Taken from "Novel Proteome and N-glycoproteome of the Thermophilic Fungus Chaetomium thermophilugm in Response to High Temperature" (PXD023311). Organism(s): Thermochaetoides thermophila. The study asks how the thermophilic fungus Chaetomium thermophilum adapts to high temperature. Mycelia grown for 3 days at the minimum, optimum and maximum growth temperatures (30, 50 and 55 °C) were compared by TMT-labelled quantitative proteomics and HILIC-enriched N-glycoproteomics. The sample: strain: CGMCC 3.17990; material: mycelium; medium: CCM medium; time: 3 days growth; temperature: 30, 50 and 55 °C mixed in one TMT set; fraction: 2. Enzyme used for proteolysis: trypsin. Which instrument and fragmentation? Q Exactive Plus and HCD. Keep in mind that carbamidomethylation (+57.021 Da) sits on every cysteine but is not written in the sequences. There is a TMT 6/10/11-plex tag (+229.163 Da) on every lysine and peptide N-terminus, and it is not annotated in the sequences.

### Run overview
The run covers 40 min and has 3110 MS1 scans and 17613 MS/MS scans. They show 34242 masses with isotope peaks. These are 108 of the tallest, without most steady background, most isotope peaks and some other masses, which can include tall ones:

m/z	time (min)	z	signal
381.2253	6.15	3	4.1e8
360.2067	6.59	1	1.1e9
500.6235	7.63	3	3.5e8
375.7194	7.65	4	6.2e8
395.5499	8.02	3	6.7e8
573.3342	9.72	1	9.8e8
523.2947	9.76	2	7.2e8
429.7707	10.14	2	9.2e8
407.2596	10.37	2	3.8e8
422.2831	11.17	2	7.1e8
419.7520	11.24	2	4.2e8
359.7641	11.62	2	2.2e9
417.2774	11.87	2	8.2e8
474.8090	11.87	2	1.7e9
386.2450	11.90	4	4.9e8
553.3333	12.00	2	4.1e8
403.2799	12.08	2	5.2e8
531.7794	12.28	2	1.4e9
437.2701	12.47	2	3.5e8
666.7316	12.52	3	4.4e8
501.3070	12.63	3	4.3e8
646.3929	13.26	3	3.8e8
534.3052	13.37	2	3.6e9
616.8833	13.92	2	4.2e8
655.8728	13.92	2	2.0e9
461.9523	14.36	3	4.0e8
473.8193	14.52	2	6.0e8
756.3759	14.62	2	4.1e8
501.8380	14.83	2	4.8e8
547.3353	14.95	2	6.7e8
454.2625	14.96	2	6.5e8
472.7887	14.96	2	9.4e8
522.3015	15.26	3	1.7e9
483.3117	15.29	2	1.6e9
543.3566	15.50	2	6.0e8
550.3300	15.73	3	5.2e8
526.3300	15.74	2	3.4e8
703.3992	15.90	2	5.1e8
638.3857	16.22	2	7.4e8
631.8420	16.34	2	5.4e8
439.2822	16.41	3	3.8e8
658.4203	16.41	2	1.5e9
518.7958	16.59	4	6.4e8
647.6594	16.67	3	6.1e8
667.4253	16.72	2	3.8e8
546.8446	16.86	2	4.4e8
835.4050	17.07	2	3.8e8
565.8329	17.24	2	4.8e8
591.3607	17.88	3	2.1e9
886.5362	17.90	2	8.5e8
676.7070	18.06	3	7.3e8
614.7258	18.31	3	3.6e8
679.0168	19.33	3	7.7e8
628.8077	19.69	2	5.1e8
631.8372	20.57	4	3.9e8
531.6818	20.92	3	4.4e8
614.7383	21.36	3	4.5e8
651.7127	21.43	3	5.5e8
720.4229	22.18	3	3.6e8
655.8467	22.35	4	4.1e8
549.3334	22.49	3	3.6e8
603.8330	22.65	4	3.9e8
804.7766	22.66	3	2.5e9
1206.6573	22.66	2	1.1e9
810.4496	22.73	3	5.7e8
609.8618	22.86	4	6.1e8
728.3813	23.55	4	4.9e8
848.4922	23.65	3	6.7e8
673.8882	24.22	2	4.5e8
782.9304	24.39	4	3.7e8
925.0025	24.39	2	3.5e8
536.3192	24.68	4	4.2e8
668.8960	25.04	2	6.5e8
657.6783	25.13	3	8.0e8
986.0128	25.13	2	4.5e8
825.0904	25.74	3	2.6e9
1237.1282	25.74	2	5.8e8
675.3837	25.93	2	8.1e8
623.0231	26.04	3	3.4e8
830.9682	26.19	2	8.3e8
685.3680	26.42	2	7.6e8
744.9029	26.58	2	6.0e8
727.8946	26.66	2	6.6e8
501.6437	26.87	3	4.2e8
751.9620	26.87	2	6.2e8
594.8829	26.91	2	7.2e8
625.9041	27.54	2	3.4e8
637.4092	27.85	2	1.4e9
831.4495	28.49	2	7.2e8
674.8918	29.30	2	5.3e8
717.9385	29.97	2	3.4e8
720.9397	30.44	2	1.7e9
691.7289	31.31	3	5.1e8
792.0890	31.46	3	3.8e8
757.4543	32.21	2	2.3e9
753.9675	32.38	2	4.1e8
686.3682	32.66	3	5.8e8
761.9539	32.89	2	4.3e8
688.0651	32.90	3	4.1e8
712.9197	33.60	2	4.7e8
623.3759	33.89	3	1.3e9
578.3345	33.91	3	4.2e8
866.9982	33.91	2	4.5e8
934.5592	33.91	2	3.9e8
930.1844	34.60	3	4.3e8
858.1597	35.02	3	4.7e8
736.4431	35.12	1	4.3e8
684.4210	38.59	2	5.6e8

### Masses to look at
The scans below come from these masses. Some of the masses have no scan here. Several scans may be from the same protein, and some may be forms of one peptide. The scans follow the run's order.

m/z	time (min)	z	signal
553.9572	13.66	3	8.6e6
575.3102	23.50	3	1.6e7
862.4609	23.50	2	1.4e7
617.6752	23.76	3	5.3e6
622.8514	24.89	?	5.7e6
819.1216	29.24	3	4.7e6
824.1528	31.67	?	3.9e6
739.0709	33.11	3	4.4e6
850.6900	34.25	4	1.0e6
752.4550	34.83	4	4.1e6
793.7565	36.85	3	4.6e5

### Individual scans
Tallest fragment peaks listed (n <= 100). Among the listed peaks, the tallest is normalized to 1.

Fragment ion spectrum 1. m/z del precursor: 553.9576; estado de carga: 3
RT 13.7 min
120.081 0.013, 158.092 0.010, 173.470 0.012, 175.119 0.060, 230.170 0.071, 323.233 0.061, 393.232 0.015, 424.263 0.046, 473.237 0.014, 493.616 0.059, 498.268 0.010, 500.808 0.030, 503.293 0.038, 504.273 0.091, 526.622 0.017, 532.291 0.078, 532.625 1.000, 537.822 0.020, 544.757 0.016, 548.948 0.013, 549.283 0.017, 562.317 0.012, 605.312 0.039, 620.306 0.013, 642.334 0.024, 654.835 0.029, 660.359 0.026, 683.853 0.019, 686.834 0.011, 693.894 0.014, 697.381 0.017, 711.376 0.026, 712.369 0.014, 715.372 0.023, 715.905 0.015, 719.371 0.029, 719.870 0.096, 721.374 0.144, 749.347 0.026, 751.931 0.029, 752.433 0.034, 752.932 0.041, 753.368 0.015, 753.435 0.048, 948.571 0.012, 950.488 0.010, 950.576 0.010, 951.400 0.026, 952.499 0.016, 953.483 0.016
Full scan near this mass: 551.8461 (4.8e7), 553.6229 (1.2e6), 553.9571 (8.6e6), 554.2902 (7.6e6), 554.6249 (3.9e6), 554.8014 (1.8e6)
Top hit: M(+15.99)CFESDKIR 0.90
Explained peaks:
imm(F) 120.081
y1-17 158.092
y1 175.119
whole tag 230.170
y3(2+) 323.233
y5(2+) 424.263
b2-64 473.237
precursor-64(3+) 532.625
y7(2+) 562.317
b3-64 620.306
y8(2+) 642.334
b7(2+) 686.834
b4-64 749.347
b6-64 951.400

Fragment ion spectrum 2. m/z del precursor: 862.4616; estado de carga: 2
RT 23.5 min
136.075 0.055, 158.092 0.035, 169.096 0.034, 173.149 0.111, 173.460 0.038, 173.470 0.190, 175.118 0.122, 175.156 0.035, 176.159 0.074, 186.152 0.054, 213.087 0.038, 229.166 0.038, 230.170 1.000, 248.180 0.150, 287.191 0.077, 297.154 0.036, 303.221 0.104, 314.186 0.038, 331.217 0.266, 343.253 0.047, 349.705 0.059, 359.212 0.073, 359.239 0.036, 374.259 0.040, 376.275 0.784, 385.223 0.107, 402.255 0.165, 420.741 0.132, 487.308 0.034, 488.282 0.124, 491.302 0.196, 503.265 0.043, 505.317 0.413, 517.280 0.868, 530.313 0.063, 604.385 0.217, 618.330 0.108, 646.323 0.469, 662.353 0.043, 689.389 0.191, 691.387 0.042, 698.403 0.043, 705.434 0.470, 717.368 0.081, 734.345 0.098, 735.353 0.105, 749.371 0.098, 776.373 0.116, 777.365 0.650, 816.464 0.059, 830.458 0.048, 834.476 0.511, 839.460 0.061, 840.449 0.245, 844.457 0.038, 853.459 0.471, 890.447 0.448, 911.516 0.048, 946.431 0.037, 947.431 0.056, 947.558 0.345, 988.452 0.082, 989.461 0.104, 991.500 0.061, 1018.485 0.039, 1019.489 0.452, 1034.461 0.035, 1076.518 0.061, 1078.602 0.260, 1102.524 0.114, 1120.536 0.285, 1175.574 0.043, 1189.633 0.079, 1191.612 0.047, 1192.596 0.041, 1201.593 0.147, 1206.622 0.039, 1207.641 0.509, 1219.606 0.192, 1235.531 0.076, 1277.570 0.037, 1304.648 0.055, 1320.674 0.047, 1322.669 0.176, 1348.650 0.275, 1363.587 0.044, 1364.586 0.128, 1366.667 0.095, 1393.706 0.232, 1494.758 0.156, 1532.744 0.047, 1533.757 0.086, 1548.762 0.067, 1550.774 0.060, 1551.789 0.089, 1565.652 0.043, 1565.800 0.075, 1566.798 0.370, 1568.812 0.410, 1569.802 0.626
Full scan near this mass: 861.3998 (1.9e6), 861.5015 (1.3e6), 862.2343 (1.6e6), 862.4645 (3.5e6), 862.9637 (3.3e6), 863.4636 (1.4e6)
Top hit: TADEMIETVEK 0.99
Explained peaks:
whole tag 230.170
a1 303.221
b1 331.217
a2 374.259
y1 376.275
b2 402.255
y2-18 487.308
y2 505.317
b3 517.280
y3 604.385
a4 618.330
b4 646.323
y4 705.434
a5 749.371
b5 777.365
y5-18 816.464
y5 834.476
precursor-18(2+) 853.459
b6 890.447
y6 947.558
a7 991.500
b7 1019.489
y7 1078.602
b8-18 1102.524
b8 1120.536
y8-18 1189.633
a9 1191.612
b9-18 1201.593
y8 1207.641
b9 1219.606
y9-18 1304.648
y9 1322.669
b10 1348.650
y10 1393.706

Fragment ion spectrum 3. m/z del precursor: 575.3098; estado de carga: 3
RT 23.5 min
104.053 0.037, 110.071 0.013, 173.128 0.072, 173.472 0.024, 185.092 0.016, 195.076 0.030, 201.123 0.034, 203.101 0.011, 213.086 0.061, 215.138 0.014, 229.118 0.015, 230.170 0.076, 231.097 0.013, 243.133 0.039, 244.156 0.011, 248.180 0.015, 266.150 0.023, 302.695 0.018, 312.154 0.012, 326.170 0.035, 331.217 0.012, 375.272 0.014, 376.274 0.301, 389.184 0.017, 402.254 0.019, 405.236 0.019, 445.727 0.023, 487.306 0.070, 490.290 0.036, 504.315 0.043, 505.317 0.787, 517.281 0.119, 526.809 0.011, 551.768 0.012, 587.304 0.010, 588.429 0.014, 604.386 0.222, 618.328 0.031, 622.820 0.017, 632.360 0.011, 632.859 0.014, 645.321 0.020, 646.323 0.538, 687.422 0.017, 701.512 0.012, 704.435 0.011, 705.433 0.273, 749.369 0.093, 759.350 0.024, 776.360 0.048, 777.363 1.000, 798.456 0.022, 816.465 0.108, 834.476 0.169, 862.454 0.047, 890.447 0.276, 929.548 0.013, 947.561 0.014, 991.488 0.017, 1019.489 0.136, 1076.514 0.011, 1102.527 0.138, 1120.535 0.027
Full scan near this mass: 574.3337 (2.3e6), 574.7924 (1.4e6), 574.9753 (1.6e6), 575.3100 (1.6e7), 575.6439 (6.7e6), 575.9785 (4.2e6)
Same neutral mass as scan 2, in a different charge state and at about the same time. Shared peaks include scan 2's b7, b8, y1, y2, y3, y4, y5 and y6.
Top hit: TADEMIETVEK 0.99
Explained peaks:
imm(M) 104.053
int(TV-28) 173.128
int(TV) 201.123
int(ET-28) 203.101
int(ET-18) 213.086
int(IE-28) 215.138
int(VE) 229.118
whole tag 230.170
int(ET) 231.097
int(IE) 243.133
y2-18(2+) 244.156
y3(2+) 302.695
b1 331.217
y1 376.274
b2 402.254
y2-18 487.306
y2 505.317
b3 517.281
y3 604.386
a4 618.328
b4 646.323
y4-18 687.422
y4 705.433
a5 749.369
b5-18 759.350
b5 777.363
y5-18 816.465
y5 834.476
a6 862.454
b6 890.447
y6-18 929.548
y6 947.561
a7 991.488
b7 1019.489
b8-18 1102.527
b8 1120.535

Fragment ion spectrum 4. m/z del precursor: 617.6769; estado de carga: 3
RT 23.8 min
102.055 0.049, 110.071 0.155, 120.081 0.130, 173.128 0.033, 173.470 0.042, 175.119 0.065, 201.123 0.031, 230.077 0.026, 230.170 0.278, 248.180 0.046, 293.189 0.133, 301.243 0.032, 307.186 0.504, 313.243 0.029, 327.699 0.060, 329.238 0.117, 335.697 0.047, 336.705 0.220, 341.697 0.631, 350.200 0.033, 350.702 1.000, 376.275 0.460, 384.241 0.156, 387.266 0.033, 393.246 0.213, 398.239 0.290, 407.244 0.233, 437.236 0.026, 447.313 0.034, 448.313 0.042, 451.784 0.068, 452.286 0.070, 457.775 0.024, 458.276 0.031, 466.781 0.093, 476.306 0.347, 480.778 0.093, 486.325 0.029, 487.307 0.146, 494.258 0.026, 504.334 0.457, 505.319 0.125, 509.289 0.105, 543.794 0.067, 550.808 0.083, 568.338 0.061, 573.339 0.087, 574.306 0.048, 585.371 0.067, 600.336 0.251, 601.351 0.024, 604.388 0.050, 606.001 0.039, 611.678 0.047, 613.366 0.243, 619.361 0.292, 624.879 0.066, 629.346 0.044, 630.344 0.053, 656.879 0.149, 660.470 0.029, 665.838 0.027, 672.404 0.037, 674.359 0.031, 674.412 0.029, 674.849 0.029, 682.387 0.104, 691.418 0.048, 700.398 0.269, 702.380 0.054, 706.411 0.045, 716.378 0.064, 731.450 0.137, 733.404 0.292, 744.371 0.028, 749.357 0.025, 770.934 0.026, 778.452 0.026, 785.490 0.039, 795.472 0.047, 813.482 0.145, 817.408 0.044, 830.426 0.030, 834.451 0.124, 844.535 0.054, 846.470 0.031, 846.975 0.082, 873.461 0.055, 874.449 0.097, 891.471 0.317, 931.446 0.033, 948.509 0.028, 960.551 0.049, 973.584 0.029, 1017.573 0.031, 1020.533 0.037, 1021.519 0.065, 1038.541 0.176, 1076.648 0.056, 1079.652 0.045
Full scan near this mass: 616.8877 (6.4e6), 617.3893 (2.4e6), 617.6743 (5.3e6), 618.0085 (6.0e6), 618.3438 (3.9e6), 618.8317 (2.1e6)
Top hit: VFHSLFGTNDQK 0.99
Explained peaks:
imm(H) 110.071
imm(F) 120.081
int(SL-28) 173.128
int(SL) 201.123
int(ND) 230.077
whole tag 230.170
a1 301.243
b3(2+) 307.186
b1 329.238
b4-18(2+) 341.697
b4(2+) 350.702
y1 376.275
b5-18(2+) 398.239
b5(2+) 407.244
y6-18(2+) 437.236
a2 448.313
b2 476.306
b6(2+) 480.778
y2-18 486.325
y2-17 487.307
y2 504.334
b7(2+) 509.289
b8-18(2+) 550.808
a3 585.371
y3-18 601.351
precursor-18(3+) 611.678
b3 613.366
y3 619.361
b10-17(2+) 665.838
a4 672.404
b4-18 682.387
b4 700.398
y4-17 716.378
y4 733.404
a5 785.490
b5-18 795.472
b5 813.482
y5 834.451
y6-18 873.461
y6-17 874.449
y6 891.471
b6 960.551
b7 1017.573
y7-18 1020.533
y7-17 1021.519
y7 1038.541
Probable co-eluting peptide: VTSTLLETSSVEK [z=3] - y2 505.319, y3 604.388, y4 691.418, b5 731.450, y5 778.452, b6 844.535

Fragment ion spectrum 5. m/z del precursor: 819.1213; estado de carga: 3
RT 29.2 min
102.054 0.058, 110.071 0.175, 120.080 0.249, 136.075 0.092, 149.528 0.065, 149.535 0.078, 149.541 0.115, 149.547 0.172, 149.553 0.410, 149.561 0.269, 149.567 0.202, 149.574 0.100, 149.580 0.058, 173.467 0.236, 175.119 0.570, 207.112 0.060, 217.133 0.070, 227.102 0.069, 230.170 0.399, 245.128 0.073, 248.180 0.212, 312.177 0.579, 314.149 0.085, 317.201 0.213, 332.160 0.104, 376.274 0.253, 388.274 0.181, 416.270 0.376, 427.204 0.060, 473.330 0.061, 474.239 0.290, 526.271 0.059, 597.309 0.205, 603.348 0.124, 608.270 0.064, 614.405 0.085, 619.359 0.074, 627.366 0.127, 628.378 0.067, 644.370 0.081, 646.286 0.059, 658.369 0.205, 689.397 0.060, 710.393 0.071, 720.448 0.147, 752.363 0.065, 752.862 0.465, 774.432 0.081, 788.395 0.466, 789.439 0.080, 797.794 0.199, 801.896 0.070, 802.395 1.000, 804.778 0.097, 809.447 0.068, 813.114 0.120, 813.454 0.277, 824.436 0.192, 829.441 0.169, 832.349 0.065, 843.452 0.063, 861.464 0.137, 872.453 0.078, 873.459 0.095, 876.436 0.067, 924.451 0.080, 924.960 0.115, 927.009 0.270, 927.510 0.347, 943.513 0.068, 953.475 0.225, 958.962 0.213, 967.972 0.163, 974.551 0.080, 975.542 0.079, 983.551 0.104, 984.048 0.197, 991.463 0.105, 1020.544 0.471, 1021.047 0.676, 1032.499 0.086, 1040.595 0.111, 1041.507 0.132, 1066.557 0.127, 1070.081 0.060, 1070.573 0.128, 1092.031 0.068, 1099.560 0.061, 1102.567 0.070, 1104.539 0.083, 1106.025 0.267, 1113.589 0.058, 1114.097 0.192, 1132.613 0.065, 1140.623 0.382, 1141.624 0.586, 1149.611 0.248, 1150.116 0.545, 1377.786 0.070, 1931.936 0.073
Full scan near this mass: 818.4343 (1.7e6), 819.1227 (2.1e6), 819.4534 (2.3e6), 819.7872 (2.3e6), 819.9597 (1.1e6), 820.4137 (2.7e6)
Top hit: SVPNFSLQGRPTLPELLSDR 0.99
Explained peaks:
imm(E) 102.054
imm(F) 120.080
y1 175.119
whole tag 230.170
b1 317.201
a2 388.274
b2 416.270
y5 603.348
b4 627.366
b10(2+) 658.369
b5 774.432
y14-17(2+) 789.439
precursor-18(3+) 813.114
precursor-18(3+) M+1 813.454
y7 829.441
b6-18 843.452
b6 861.464
b15(2+) 927.009
b15(2+) M+1 927.510
b7 974.551
b16(2+) 983.551
b16(2+) M+1 984.048
y18(2+) 1020.544
y18(2+) M+1 1021.047
y19(2+) 1070.081
b19-17(2+) 1132.613
y10 1140.623
b9-18 1141.624

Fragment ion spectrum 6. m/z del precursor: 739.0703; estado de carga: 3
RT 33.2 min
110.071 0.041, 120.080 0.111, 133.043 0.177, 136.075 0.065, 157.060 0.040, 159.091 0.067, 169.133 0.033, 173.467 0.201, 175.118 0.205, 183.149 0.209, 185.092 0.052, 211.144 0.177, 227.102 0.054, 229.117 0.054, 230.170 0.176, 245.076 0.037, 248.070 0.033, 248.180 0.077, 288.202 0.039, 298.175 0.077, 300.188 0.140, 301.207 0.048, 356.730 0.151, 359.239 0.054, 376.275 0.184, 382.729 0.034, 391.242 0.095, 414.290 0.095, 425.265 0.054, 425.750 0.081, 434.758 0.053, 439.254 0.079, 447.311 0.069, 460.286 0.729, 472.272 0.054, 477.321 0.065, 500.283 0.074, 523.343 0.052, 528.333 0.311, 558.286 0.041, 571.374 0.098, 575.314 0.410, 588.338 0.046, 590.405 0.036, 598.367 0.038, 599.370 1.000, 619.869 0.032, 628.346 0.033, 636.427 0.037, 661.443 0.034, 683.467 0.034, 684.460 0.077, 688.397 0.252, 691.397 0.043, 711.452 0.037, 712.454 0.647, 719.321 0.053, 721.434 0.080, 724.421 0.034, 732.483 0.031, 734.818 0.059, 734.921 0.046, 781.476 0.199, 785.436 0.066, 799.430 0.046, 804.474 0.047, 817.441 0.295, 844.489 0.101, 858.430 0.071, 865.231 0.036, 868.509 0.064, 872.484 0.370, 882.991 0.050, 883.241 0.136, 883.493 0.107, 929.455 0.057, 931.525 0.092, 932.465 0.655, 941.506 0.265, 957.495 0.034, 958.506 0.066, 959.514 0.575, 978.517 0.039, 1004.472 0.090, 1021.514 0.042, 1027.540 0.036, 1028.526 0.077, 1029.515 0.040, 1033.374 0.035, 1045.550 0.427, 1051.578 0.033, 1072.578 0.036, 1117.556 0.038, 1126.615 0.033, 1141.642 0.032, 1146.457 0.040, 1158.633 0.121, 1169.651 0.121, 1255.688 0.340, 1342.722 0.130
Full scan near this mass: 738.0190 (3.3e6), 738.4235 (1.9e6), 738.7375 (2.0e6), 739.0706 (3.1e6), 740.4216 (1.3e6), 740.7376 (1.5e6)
Top hit: ALNALCSPLIDELN(+0.98)TALR selected as M+1 0.90
Explained peaks:
imm(C(cam)) 133.043
y1 175.118
int(PL-28) 183.149
int(SP) 185.092
int(PL) 211.144
int(ID) 229.117
whole tag 230.170
int(DE) 245.076
int(CS) 248.070
y2 288.202
int(SPL) 298.175
b1 301.207
y3 359.239
b2 414.290
int(PLID) 439.254
y4 460.286
b3 528.333
y5-17 558.286
a4 571.374
y5 575.314
b4 599.370
y11(2+) 628.346
a5 684.460
y6 688.397
b5 712.454
y7-18 799.430
y7 817.441
a6 844.489
b6 872.484
a7 931.525
y8 932.465
b7-18 941.506
y17(2+) 957.495
b7 959.514
y9-18 1027.540
y9-17 1028.526
y9 1045.550
y10 1158.633
b9 1169.651
y11 1255.688
y12 1342.722

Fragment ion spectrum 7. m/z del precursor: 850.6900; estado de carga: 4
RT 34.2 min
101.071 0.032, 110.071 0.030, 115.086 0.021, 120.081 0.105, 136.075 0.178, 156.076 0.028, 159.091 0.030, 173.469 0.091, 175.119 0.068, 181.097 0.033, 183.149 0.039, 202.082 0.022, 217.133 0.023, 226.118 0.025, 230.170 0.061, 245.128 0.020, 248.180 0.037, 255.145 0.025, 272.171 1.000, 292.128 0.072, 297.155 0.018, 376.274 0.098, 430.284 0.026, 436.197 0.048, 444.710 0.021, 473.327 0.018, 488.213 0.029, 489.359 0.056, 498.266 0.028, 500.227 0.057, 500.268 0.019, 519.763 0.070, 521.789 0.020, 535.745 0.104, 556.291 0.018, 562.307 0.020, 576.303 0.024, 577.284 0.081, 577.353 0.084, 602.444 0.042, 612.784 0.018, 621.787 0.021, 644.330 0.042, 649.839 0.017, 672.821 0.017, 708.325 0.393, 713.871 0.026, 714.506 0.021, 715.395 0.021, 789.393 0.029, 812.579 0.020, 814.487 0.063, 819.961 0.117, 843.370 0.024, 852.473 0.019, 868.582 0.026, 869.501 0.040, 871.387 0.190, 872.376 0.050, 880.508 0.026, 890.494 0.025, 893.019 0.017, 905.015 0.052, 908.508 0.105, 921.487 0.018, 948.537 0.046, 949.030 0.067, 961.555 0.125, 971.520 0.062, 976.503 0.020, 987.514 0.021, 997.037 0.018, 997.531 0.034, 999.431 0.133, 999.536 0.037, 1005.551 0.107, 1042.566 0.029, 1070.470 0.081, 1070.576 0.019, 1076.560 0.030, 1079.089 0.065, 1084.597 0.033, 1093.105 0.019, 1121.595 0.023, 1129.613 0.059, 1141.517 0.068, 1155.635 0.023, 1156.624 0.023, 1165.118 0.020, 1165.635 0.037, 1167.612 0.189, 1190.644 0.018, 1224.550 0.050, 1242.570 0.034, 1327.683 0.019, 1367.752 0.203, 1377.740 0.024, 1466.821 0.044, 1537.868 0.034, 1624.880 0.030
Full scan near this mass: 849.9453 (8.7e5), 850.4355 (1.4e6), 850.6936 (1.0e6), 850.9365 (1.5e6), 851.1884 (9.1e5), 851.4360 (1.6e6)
Top hit: ESMMYQAATFNSAVPTTVGLLAETIRDPR selected as M+1 0.99
Explained peaks:
imm(Q) 101.071
imm(F) 120.081
imm(Y) 136.075
y1 175.119
int(NS) 202.082
whole tag 230.170
y2-17 255.145
y2 272.171
int(YQ) 292.128
b3 577.284
b4 708.325
y15(2+) 819.961
y16(2+) 869.501
b5 871.387
y17(2+) 905.015
y18(2+) 948.537
y19-17(2+) 997.037
y19-17(2+) M+1 997.531
b6 999.431
y19(2+) 1005.551
b7 1070.470
y20(2+) 1079.089
y21(2+) 1129.613
b8 1141.517
y22-17(2+) 1156.624
y22(2+) 1165.118
b9-18 1224.550
b9 1242.570

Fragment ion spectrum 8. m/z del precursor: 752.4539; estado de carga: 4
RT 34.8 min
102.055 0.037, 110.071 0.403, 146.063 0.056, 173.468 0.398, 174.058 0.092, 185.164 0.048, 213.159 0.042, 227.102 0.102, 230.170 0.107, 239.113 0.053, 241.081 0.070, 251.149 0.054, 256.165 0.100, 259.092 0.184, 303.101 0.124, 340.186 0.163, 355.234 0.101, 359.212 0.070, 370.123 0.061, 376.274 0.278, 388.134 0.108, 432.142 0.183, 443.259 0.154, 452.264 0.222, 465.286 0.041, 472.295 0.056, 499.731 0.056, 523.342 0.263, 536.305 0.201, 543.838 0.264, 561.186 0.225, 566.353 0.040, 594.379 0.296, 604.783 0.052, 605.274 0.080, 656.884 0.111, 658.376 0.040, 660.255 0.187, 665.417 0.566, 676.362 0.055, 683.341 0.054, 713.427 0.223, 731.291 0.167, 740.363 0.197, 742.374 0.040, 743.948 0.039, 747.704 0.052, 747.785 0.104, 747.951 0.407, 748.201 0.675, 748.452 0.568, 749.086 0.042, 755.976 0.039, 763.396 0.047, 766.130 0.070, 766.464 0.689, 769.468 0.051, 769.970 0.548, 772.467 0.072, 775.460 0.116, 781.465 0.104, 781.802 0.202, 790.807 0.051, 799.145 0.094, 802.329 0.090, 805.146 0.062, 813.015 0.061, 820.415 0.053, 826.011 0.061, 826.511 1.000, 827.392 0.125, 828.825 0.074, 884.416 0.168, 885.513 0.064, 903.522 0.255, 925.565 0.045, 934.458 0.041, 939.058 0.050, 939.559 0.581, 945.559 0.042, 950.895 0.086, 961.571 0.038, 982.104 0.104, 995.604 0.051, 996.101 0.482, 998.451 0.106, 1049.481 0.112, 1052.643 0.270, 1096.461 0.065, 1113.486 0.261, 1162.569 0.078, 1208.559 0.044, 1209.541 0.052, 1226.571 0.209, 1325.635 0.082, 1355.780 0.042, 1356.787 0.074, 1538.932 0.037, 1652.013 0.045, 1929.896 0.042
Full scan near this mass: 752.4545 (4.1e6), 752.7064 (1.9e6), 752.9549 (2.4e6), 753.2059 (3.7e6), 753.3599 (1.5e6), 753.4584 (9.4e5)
Top hit: EIWAKPELILPELLHTAAFK 0.99
Explained peaks:
imm(E) 102.055
imm(H) 110.071
int(PE) 227.102
whole tag 230.170
int(HT) 239.113
int(LH) 251.149
int(PEL) 340.186
b1 359.212
y1 376.274
y6-18(2+) 443.259
y6(2+) 452.264
b2 472.295
y2 523.342
b5(2+) 543.838
int(PELIL) 566.353
y3 594.379
b7(2+) 656.884
b3 658.376
y4 665.417
b8(2+) 713.427
b15(3+) 747.785
precursor-18(4+) 747.951
precursor-17(4+) 748.201
y5-18 748.452
y5 766.464
b9(2+) 769.970
b16(3+) 781.465
b16(3+) M+1 781.802
b17(3+) 805.146
b10(2+) 826.511
b18(3+) 828.825
y6-18 885.513
y6 903.522
b12(2+) 939.559
b13(2+) 996.101
b14(2+) 1052.643
y10 1355.780
b9 1538.932
b10 1652.013

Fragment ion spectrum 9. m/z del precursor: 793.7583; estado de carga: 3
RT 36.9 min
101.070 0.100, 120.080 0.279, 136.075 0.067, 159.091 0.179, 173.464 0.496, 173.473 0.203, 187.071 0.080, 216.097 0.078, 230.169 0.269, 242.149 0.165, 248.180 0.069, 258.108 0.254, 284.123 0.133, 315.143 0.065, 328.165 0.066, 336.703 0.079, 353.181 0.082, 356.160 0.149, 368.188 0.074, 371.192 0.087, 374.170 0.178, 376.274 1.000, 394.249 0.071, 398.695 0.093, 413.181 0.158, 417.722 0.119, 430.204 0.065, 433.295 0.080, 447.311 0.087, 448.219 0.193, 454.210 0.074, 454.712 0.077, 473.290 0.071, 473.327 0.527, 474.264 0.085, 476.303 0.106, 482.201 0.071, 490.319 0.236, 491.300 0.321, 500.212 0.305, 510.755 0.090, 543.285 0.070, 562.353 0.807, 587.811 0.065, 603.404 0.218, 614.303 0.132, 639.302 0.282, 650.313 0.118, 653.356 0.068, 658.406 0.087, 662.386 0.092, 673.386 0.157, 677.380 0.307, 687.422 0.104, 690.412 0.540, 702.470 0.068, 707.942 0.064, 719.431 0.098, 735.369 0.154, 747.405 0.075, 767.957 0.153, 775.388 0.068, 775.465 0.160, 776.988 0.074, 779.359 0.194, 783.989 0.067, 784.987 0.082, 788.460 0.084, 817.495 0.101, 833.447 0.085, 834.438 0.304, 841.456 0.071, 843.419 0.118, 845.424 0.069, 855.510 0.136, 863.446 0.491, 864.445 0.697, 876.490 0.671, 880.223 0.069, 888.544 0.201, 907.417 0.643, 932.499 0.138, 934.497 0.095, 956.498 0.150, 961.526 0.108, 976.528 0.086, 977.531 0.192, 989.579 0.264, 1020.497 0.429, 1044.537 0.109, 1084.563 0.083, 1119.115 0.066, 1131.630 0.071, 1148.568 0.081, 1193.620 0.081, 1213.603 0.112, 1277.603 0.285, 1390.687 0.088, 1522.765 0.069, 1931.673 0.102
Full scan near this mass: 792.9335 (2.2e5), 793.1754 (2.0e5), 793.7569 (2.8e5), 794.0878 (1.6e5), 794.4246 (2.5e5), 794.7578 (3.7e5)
Top hit: M(+15.99)SWEQIQEIIWQWK 0.99
Explained peaks:
imm(Q) 101.070
imm(W) 159.091
whole tag 230.169
int(EQI-18) 353.181
int(EQI) 371.192
y1 376.274
y2 562.353
b3 650.313
y3-17 673.386
y3 690.412
b4 779.359
b5-64 843.419
y4 876.490
b5 907.417
b6-64 956.498
y5 989.579
b6 1020.497
b7-64 1084.563
b7 1148.568
b8-64 1213.603
b8 1277.603
b9 1390.687

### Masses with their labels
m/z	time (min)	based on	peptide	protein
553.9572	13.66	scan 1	M(+15.99)CFESDKIR	L-type lectin-like domain-containing protein (G0S5M0)
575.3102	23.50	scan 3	TADEMIETVEK	Mitochondrial-processing peptidase subunit alpha (G0S6M9)
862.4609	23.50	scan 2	TADEMIETVEK	Mitochondrial-processing peptidase subunit alpha (G0S6M9)
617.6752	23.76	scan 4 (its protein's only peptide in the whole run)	VFHSLFGTNDQK	Probable enoyl-CoA hydratase, mitochondrial (G0SFG9) (rests on one peptide)
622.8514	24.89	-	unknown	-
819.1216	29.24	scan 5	SVPNFSLQGRPTLPELLSDR	L-type lectin-like domain-containing protein (G0S5M0)
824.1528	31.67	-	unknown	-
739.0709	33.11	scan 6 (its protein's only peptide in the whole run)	ALNALCSPLIDELN(+0.98)TALR selected as M+1	Probable enoyl-CoA hydratase, mitochondrial (G0SFG9) (rests on one peptide)
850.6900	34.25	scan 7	ESMMYQAATFNSAVPTTVGLLAETIRDPR selected as M+1	Mitochondrial-processing peptidase subunit alpha (G0S6M9)
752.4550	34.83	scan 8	EIWAKPELILPELLHTAAFK	Mitochondrial-processing peptidase subunit alpha (G0S6M9)
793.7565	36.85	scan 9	M(+15.99)SWEQIQEIIWQWK	Mitochondrial-processing peptidase subunit alpha (G0S6M9)

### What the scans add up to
- Scans 1 and 5: 2 peptides of L-type lectin-like domain-containing protein (CTHT_0024750, G0S5M0, Chaetomium thermophilum). These scans cover residues 41-60 and 199-207 of its 453 residues.
- Scans 2, 3, 7, 8 and 9: 4 peptides of Mitochondrial-processing peptidase subunit alpha (CTHT_0026780, G0S6M9, Chaetomium thermophilum). These scans cover residues 104-114, 126-154, 173-192 and 551-564 of its 568 residues.
- Scans 4 and 6: 2 peptides of Probable enoyl-CoA hydratase, mitochondrial (CTHT_0070770, G0SFG9, Chaetomium thermophilum). These scans cover residues 57-74 and 264-275 of its 292 residues.